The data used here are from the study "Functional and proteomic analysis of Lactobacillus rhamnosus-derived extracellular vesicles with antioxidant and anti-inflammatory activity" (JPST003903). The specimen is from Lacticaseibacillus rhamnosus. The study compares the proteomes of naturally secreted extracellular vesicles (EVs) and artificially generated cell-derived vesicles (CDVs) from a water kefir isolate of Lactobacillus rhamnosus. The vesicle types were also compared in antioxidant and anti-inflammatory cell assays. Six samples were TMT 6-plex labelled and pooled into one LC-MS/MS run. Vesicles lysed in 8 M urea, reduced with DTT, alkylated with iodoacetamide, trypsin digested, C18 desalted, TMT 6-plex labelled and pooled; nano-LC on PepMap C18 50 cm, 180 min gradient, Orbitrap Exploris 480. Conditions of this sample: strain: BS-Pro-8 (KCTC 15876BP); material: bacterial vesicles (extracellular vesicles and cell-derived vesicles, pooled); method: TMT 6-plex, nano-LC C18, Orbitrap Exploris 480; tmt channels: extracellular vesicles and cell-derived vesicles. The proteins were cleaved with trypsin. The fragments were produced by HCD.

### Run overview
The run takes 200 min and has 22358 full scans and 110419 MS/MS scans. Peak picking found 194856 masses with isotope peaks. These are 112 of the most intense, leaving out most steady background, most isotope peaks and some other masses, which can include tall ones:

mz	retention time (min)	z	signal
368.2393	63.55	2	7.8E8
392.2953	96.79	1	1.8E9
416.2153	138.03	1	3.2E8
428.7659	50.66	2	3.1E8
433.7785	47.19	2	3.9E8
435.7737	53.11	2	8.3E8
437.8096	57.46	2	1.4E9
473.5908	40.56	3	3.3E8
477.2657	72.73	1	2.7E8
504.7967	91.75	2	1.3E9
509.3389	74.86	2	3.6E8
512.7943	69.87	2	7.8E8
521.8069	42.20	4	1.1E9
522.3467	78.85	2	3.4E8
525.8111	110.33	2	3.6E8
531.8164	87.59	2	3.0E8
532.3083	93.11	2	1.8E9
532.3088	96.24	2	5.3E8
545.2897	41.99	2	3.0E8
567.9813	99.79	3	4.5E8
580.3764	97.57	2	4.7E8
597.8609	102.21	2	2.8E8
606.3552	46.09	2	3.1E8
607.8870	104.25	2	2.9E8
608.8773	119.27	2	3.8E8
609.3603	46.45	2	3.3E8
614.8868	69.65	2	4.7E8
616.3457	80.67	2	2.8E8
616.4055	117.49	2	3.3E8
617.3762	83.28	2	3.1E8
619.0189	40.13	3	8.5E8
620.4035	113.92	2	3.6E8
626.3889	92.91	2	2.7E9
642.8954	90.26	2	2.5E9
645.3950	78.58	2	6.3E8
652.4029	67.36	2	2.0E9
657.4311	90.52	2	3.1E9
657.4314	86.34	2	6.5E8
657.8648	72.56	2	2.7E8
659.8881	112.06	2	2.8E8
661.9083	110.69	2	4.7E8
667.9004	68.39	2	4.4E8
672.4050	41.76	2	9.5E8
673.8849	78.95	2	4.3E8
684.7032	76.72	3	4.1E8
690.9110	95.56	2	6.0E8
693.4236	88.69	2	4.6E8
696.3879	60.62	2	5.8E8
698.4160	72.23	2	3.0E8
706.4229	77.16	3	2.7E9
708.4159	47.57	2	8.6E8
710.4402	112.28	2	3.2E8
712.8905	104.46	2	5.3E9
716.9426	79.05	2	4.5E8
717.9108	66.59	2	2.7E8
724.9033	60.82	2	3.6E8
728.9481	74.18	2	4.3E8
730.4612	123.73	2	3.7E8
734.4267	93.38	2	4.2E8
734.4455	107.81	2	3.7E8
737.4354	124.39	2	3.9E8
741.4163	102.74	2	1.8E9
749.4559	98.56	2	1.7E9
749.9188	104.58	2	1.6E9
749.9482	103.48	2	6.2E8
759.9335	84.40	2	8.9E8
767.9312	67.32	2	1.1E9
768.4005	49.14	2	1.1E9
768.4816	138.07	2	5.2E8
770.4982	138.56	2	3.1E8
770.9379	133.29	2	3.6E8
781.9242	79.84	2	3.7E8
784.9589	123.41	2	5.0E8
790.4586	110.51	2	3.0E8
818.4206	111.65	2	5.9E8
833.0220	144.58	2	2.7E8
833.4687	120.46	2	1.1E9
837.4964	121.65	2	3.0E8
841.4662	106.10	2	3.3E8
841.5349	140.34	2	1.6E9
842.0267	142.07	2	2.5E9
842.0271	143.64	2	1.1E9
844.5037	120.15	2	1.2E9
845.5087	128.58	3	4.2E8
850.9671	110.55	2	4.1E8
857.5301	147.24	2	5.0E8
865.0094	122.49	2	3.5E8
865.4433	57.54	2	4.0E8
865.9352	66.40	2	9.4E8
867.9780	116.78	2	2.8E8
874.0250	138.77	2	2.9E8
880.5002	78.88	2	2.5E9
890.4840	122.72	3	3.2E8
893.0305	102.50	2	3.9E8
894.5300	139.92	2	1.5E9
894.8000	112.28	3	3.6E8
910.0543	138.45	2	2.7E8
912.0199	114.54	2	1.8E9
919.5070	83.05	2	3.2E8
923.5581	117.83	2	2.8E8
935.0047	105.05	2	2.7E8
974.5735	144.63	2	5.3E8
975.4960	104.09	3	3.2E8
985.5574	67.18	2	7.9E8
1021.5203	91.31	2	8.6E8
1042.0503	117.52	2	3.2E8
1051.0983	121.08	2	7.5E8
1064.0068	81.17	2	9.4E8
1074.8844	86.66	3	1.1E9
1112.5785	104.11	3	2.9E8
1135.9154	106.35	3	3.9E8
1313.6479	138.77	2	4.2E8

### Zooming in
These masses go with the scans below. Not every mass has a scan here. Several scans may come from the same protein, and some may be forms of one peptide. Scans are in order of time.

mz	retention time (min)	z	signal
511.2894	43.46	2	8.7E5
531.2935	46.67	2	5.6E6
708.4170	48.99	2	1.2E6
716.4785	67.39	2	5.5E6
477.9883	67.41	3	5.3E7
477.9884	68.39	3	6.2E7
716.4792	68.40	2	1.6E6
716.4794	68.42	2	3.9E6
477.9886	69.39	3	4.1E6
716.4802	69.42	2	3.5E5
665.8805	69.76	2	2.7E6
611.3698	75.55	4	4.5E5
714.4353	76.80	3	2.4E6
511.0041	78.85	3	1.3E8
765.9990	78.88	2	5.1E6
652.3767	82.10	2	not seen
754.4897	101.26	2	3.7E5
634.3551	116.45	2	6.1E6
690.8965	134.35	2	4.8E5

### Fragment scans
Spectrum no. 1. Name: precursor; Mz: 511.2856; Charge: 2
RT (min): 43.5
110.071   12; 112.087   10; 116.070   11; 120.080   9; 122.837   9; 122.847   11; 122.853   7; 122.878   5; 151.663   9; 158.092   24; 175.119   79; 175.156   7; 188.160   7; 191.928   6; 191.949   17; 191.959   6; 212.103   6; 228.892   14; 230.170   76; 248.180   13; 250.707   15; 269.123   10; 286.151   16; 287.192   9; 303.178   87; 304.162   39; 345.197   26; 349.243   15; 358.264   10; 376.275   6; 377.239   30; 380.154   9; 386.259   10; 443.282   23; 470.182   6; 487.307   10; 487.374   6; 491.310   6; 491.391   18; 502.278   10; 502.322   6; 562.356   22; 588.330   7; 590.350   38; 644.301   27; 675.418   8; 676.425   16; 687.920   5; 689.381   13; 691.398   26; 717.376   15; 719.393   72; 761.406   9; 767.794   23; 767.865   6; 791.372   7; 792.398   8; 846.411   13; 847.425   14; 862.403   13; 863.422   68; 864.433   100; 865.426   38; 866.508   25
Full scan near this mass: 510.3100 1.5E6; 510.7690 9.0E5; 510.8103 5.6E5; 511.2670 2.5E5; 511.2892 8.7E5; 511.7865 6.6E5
Peptide matches:
* (tmt)-GVGFEQR (prob. 80%)
* none of these (prob. 20%)
What each peak is: {"112.087": "immonium R-NH3", "120.080": "immonium F", "158.092": "y1-NH3+", "175.119": "y1+", "230.170": "tag ion", "286.151": "y2-NH3+", "287.192": "b1+", "303.178": "y2+", "358.264": "a2+", "386.259": "b2+", "443.282": "b3+", "502.278": "prec-H2O++", "562.356": "a4+", "590.350": "b4+", "691.398": "a5+", "719.393": "b5+"}

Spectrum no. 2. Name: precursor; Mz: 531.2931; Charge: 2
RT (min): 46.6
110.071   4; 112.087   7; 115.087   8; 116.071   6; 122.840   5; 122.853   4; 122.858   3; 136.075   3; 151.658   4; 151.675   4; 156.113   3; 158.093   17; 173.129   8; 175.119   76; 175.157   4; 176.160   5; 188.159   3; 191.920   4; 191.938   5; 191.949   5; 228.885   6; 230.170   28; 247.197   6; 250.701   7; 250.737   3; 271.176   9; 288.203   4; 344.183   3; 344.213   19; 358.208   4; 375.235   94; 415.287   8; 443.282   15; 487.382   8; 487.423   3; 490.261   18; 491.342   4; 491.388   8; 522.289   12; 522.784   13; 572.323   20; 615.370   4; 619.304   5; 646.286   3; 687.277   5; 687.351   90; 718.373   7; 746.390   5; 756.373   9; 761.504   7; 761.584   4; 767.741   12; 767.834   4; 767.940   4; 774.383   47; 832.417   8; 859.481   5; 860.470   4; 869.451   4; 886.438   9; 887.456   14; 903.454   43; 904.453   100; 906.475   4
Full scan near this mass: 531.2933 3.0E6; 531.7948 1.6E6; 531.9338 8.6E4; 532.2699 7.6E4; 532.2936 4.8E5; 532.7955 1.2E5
Peptide matches:
* (tmt)-NVEDSLR (prob. 99%)
What each peak is: {"112.087": "immonium R-NH3", "158.093": "y1-NH3+", "175.119": "y1+", "230.170": "tag ion", "271.176": "y2-NH3+", "288.203": "y2+", "344.213": "b1+", "358.208": "y3-NH3+", "375.235": "y3+", "415.287": "a2+", "443.282": "b2+", "490.261": "y4+", "522.289": "prec-H2O++", "522.784": "prec-NH3++", "572.323": "b3+", "619.304": "y5+", "687.351": "b4+", "718.373": "y6+", "746.390": "a5+", "756.373": "b5-H2O+", "774.383": "b5+", "869.451": "b6-H2O+"}

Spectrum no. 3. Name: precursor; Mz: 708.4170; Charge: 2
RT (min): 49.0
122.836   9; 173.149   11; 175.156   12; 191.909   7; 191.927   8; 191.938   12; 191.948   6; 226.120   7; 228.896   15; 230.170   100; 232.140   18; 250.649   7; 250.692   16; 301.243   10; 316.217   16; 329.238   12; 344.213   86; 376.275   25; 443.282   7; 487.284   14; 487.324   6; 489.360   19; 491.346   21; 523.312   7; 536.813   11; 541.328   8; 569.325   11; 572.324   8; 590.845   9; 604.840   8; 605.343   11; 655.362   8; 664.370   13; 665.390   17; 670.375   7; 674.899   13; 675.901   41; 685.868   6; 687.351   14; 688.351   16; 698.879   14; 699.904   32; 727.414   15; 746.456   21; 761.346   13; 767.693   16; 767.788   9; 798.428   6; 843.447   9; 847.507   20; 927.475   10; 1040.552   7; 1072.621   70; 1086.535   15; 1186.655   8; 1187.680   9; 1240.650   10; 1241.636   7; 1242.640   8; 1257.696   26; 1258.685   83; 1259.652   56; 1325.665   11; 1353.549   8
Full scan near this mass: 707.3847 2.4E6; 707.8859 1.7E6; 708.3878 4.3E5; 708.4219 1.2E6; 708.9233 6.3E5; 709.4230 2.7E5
Peptide matches:
* (tmt)-NPQTGAEIK(tmt) (prob. 99%)
What each peak is: {"230.170": "tag ion", "316.217": "a1+", "344.213": "b1+", "376.275": "y1+", "489.360": "y2+", "536.813": "y8++", "541.328": "a3+", "569.325": "b3+", "670.375": "b4+", "699.904": "prec-NH3++", "746.456": "y5+", "798.428": "b6+", "847.507": "y6+", "927.475": "b7+", "1040.552": "b8+", "1072.621": "y8+"}

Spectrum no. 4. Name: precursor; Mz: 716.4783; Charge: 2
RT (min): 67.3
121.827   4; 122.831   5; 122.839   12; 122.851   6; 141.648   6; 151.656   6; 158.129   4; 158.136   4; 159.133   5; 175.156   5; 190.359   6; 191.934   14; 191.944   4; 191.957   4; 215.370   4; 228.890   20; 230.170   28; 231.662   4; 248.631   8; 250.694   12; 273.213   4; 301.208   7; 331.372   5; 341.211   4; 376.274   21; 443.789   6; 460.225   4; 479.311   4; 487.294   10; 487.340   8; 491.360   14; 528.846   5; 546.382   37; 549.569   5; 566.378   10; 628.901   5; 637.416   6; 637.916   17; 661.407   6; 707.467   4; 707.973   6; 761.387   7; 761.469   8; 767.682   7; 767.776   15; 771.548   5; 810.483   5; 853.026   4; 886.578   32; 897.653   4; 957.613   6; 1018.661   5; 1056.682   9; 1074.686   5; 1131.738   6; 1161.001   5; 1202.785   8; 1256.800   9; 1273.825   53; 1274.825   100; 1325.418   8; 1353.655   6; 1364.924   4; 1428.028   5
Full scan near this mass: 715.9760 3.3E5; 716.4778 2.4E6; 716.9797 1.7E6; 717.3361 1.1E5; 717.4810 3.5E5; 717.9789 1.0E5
Peptide matches:
* (tmt)-ALK(tmt)DAVK(tmt) (prob. 95%)
What each peak is: {"230.170": "tag ion", "273.213": "a1+", "301.208": "b1+", "376.274": "y1+", "443.789": "b4++", "479.311": "b5++", "528.846": "b6++", "546.382": "y3+", "566.378": "y6++", "661.407": "y4+", "707.467": "prec-H2O++", "707.973": "prec-NH3++", "771.548": "b3+", "886.578": "b4+", "957.613": "b5+", "1018.661": "y5+", "1056.682": "b6+", "1131.738": "y6+"}

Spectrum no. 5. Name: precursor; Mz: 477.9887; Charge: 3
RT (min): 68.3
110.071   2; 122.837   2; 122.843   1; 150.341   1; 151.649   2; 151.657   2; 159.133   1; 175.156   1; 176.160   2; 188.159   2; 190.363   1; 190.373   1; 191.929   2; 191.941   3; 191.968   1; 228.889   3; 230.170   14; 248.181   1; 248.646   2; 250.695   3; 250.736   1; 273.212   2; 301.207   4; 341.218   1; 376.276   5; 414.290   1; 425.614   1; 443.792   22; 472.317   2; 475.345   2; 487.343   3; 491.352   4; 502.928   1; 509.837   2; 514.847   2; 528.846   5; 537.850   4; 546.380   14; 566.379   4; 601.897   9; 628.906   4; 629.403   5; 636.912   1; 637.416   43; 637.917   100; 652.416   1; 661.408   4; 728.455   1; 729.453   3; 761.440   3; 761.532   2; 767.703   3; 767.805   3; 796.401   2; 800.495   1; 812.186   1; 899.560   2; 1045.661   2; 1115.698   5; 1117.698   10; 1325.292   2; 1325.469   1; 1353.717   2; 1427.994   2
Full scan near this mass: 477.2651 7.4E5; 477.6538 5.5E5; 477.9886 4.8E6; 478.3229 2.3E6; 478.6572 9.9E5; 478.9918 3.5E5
The same neutral mass as scan 4, at another charge. Shared peaks include scan 4's b1+, b4++, b6++, y1+, y3+, y4+ and y6++.
Peptide matches:
* (tmt)-ALK(tmt)DAVK(tmt) (prob. 95%)
What each peak is: {"230.170": "tag ion", "273.212": "a1+", "301.207": "b1+", "376.276": "y1+", "414.290": "b2+", "443.792": "b4++", "472.317": "prec-NH3+++", "475.345": "y2+", "509.837": "y5++", "528.846": "b6++", "546.380": "y3+", "566.379": "y6++", "661.408": "y4+"}

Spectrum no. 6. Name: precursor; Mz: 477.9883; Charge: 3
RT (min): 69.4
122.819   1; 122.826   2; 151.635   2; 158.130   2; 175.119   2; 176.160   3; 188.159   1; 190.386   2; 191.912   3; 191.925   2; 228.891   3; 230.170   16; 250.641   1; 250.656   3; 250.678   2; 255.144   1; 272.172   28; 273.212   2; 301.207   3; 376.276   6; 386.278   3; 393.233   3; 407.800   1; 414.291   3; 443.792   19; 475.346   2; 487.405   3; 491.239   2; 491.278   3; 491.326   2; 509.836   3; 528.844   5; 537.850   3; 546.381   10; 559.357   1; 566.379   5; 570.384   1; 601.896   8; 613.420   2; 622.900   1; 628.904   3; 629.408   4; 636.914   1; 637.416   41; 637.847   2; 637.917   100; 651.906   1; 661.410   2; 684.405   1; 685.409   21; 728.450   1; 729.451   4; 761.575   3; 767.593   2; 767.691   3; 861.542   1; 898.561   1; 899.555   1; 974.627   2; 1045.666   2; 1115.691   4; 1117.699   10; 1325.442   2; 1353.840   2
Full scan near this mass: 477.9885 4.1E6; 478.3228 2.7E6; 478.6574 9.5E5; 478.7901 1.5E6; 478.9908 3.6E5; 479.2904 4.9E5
The same neutral mass as scan 4, in a different charge state, but 2 min later. Recurring here: scan 4's b1+, b4++, b6++, y1+, y3+, y4+ and y6++.
Peptide matches:
* (tmt)-ALK(tmt)DAVK(tmt) (prob. 95%)
What each peak is: {"230.170": "tag ion", "273.212": "a1+", "301.207": "b1+", "376.276": "y1+", "386.278": "b3++", "414.291": "b2+", "443.792": "b4++", "475.346": "y2+", "509.836": "y5++", "528.844": "b6++", "546.381": "y3+", "566.379": "y6++", "661.410": "y4+"}

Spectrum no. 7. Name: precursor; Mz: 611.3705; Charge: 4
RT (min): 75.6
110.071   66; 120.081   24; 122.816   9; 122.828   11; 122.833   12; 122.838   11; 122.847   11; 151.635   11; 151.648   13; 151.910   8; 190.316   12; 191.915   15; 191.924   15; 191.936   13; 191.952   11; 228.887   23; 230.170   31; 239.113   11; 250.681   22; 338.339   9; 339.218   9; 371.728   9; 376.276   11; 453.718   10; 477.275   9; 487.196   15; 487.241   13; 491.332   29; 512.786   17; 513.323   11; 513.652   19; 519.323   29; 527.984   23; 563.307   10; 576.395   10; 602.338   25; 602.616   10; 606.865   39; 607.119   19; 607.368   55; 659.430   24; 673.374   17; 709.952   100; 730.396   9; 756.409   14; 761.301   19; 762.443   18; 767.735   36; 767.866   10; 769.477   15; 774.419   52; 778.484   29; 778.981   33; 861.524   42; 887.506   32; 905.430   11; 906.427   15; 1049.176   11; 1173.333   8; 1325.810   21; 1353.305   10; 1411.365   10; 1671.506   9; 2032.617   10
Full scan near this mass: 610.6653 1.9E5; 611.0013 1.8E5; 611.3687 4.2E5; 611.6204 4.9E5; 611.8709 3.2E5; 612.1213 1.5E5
Peptide matches:
* (tmt)-ISGDATIHTVK(tmt)PSTTVK(tmt) (prob. 99%)
What each peak is: {"110.071": "immonium H", "230.170": "tag ion", "239.113": "int(HT)", "339.218": "y4++", "376.276": "y1+", "512.786": "b8++", "519.323": "y10+++", "527.984": "b11+++", "563.307": "b9++", "576.395": "y3+", "602.338": "b4+", "606.865": "prec-H2O++++", "607.119": "prec-NH3++++", "659.430": "y8++", "673.374": "b5+", "709.952": "y9++", "756.409": "b6-H2O+", "769.477": "y10-H2O++", "774.419": "b6+", "778.484": "y10++", "778.981": "y10++ isotope", "861.524": "y6+", "887.506": "b7+"}

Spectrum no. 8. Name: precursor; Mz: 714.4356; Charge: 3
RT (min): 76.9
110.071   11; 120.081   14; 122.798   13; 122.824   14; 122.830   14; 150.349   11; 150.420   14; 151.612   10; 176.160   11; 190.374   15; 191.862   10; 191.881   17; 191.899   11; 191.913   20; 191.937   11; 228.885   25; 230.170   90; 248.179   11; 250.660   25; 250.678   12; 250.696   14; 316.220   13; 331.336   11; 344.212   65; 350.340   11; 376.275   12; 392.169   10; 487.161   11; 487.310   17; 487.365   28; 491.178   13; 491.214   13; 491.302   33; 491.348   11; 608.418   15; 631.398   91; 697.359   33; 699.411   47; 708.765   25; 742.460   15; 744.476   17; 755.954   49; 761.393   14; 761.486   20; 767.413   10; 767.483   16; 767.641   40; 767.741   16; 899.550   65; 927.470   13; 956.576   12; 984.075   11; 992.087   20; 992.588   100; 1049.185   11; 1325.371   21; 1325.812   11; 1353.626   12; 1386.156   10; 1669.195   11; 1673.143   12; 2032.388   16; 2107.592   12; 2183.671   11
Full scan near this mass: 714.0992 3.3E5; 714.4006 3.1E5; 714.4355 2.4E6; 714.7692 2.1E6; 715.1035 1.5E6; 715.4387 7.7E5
Compared with scan 3, this peptide measures about 725.47 Da heavier. Shared peaks include that scan's b1+, b7+ and y1+. Moved by the same mass, divided by the ion's charge: that scan's y8++ to 899.550 (y13++ here).
Peptide matches:
* (tmt)-NPQTGAEIK(tmt)IPASK(tmt) (prob. 90%)
What each peak is: {"230.170": "tag ion", "316.220": "a1+", "344.212": "b1+", "376.275": "y1+", "631.398": "y4+", "699.411": "b9++", "708.765": "prec-NH3+++", "744.476": "y5+", "755.954": "b10++", "899.550": "y13++", "927.470": "b7+"}

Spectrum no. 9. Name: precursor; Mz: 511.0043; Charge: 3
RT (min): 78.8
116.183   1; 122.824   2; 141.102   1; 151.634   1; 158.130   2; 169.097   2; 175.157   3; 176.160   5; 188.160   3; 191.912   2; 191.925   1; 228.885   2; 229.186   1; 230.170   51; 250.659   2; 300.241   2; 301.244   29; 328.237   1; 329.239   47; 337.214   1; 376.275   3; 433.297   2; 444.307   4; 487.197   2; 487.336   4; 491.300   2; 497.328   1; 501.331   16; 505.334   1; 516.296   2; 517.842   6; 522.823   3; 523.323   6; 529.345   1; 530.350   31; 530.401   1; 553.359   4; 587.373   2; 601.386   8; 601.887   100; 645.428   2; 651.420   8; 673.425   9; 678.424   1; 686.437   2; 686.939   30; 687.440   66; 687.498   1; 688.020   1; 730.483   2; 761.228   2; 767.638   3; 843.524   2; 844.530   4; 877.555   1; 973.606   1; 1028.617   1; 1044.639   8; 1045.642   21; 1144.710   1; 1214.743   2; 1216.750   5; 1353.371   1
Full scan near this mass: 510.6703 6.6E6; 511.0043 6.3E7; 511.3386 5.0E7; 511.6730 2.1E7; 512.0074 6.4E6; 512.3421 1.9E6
Peptide matches:
* (tmt)-VPAFK(tmt)PGK(tmt) (prob. 99%)
What each peak is: {"141.102": "int(PA-CO)", "169.097": "int(PA)", "230.170": "tag ion", "301.244": "a1+", "329.239": "b1+", "376.275": "y1+", "433.297": "y2+", "444.307": "y4++", "497.328": "b3+", "501.331": "b5++", "505.334": "int(FK(tmt))", "517.842": "y5++", "530.350": "y3+", "553.359": "y6++", "601.887": "y7++", "673.425": "int(PAFK(tmt))"}

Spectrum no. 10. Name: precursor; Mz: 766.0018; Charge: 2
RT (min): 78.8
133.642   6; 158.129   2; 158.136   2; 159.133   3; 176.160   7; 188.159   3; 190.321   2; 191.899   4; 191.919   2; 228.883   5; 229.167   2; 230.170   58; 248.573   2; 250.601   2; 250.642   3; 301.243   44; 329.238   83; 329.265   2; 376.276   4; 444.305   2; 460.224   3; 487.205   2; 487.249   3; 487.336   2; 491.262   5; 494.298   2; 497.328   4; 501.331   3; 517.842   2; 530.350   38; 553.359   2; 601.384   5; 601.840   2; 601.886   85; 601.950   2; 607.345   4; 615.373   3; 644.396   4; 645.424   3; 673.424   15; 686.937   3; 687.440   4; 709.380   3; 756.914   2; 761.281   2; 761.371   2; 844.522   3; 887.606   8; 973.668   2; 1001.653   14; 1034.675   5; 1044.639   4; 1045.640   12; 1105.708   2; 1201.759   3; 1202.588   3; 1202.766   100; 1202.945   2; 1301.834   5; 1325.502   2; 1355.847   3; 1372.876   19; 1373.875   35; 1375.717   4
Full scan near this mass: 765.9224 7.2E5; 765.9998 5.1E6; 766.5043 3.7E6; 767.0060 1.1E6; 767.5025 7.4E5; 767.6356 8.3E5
Same neutral mass as scan 9, in a different charge state and at about the same time. The peaks in common include that scan's b3+, b5++, y1+, y3+, y4++, y5++, y6++ and y7++.
Peptide matches:
* (tmt)-VPAFK(tmt)PGK(tmt) (prob. 99%)
What each peak is: {"230.170": "tag ion", "301.243": "a1+", "329.238": "b1+", "376.276": "y1+", "444.305": "y4++", "497.328": "b3+", "501.331": "b5++", "517.842": "y5++", "530.350": "y3+", "553.359": "y6++", "601.886": "y7++", "644.396": "b4+", "673.424": "int(PAFK(tmt))", "887.606": "y4+", "1001.653": "b5+", "1034.675": "y5+", "1105.708": "y6+", "1202.766": "y7+"}

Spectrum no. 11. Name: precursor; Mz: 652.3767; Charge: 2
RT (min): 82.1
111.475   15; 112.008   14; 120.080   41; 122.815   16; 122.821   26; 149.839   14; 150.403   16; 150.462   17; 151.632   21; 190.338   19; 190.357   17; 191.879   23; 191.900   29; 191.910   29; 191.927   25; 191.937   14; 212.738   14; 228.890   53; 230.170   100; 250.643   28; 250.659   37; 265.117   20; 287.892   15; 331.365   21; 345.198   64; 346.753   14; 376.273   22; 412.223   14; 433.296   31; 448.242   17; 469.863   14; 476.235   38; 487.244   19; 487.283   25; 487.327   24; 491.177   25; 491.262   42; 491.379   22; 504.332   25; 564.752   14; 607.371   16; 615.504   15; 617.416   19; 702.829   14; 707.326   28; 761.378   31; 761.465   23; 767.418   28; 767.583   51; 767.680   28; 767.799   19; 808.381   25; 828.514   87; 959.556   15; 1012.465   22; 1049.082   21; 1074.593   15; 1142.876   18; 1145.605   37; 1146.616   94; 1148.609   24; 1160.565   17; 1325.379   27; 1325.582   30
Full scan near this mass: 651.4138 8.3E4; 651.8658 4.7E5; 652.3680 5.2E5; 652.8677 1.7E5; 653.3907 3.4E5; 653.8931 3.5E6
Peptide matches:
* (tmt)-DMPNLAGK(tmt) (prob. 99%)
What each peak is: {"230.170": "tag ion", "345.198": "b1+", "376.273": "y1+", "433.296": "y2+", "448.242": "a2+", "476.235": "b2+", "504.332": "y3+", "617.416": "y4+", "828.514": "y6+", "959.556": "y7+"}

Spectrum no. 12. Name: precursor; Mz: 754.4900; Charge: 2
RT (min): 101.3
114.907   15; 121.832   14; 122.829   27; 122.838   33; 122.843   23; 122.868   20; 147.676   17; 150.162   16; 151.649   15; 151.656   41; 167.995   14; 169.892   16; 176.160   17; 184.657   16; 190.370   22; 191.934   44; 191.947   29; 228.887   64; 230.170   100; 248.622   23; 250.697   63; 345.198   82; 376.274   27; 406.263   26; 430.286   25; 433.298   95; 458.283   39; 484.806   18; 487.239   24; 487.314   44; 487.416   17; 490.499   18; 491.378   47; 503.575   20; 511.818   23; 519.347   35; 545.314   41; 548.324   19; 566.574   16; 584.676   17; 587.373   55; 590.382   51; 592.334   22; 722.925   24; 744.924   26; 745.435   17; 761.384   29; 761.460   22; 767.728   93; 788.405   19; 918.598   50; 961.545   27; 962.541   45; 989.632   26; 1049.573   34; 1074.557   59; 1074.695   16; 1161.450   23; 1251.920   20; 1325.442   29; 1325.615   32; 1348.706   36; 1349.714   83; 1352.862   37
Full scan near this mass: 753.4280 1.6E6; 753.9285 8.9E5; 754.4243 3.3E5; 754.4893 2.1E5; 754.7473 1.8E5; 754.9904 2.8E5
Peptide matches: unknown

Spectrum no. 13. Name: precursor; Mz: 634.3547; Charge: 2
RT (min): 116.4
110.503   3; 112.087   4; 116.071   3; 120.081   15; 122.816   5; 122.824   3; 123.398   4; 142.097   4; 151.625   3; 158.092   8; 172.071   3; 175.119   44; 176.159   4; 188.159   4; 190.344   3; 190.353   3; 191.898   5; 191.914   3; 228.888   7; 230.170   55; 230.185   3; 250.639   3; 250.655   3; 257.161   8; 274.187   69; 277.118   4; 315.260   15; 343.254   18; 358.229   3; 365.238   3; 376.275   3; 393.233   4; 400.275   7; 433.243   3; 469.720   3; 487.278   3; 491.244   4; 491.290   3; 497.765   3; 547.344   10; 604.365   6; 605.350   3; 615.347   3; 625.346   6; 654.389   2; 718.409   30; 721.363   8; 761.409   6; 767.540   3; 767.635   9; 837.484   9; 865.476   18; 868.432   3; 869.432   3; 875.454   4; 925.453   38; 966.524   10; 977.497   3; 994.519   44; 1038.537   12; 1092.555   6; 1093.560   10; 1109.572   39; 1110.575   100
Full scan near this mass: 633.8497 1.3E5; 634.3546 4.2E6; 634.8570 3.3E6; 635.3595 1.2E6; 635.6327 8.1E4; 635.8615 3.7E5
Peptide matches:
* (tmt)-IGFGNFEVR (prob. 99%)
What each peak is: {"112.087": "immonium R-NH3", "120.081": "immonium F", "158.092": "y1-NH3+", "172.071": "int(GN)", "175.119": "y1+", "230.170": "tag ion", "257.161": "y2-NH3+", "274.187": "y2+", "277.118": "int(FE)", "315.260": "a1+", "343.254": "b1+", "400.275": "b2+", "547.344": "b3+", "604.365": "b4+", "625.346": "prec-H2O++", "718.409": "b5+", "721.363": "y6+", "837.484": "a6+", "865.476": "b6+", "868.432": "y7+", "869.432": "y7+ isotope", "925.453": "y8+", "966.524": "a7+", "977.497": "b7-NH3+", "994.519": "b7+"}

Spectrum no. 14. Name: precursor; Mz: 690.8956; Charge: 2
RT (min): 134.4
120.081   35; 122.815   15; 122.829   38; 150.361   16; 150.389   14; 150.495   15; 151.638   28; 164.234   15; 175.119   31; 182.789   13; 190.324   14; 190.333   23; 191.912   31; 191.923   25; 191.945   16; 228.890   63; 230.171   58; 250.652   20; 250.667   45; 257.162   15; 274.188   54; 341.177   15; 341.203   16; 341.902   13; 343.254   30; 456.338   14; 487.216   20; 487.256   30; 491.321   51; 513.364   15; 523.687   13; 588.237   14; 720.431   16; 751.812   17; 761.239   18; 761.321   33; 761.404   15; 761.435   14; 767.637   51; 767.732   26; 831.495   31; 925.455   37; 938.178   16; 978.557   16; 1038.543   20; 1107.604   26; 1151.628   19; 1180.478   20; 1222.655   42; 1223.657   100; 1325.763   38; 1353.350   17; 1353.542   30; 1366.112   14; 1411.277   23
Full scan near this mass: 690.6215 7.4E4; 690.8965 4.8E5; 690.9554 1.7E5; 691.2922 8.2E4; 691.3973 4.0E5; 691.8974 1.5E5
Relative to scan 13, the neutral mass is about 113.08 Da heavier. Recurring here: that scan's b1+, y1+, y2+ and y8+. Shifted by that mass: that scan's b2+ to 513.364 (b3+ here), b5+ to 831.495 (b6+ here), b6+ to 978.557 (b7+ here), b7+ to 1107.604 (b8+ here).
Peptide matches:
* (tmt)-LIGFGNFEVR (prob. 99%)
What each peak is: {"120.081": "immonium F", "175.119": "y1+", "230.171": "tag ion", "257.162": "y2-NH3+", "274.188": "y2+", "343.254": "b1+", "456.338": "b2+", "513.364": "b3+", "831.495": "b6+", "925.455": "y8+", "978.557": "b7+", "1038.543": "y9+", "1107.604": "b8+"}

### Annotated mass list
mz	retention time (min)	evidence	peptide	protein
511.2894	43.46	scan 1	(tmt)-GVGFEQR (uncertain)	pstA, if the peptide is right
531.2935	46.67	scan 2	(tmt)-NVEDSLR	pstA
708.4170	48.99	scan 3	(tmt)-NPQTGAEIK(tmt)	DNA-binding protein HU (A0A2A5L9L1)
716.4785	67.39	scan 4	(tmt)-ALK(tmt)DAVK(tmt)	DNA-binding protein HU (A0A2A5L9L1)
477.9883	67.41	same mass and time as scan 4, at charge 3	(tmt)-ALK(tmt)DAVK(tmt)	DNA-binding protein HU (A0A2A5L9L1)
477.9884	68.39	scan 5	(tmt)-ALK(tmt)DAVK(tmt)	DNA-binding protein HU (A0A2A5L9L1)
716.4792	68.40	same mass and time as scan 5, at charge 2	(tmt)-ALK(tmt)DAVK(tmt)	DNA-binding protein HU (A0A2A5L9L1)
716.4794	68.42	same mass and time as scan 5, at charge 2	(tmt)-ALK(tmt)DAVK(tmt)	DNA-binding protein HU (A0A2A5L9L1)
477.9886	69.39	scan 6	(tmt)-ALK(tmt)DAVK(tmt)	DNA-binding protein HU (A0A2A5L9L1)
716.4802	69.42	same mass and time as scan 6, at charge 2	(tmt)-ALK(tmt)DAVK(tmt)	DNA-binding protein HU (A0A2A5L9L1)
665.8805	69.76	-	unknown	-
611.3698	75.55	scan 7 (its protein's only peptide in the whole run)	(tmt)-ISGDATIHTVK(tmt)PSTTVK(tmt)	DUF4811 domain-containing protein (A0A853J564) (rests on one peptide)
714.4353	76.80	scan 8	(tmt)-NPQTGAEIK(tmt)IPASK(tmt)	DNA-binding protein HU (A0A2A5L9L1)
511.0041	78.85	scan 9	(tmt)-VPAFK(tmt)PGK(tmt)	DNA-binding protein HU (A0A2A5L9L1)
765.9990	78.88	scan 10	(tmt)-VPAFK(tmt)PGK(tmt)	DNA-binding protein HU (A0A2A5L9L1)
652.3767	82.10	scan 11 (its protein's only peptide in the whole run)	(tmt)-DMPNLAGK(tmt)	ydaD (rests on one peptide)
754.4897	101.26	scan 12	unknown	-
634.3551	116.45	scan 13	(tmt)-IGFGNFEVR	DNA-binding protein HU (A0A2A5L9L1)
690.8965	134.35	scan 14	(tmt)-LIGFGNFEVR	DNA-binding protein HU (A0A2A5L9L1)

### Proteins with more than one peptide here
- Scans 3, 4, 5, 6, 8, 9, 10, 13 and 14: 6 peptides of DNA-binding protein HU (BWR10_06645, A0A2A5L9L1). These scans cover residues 45-54 and 63-91 of its 91 residues.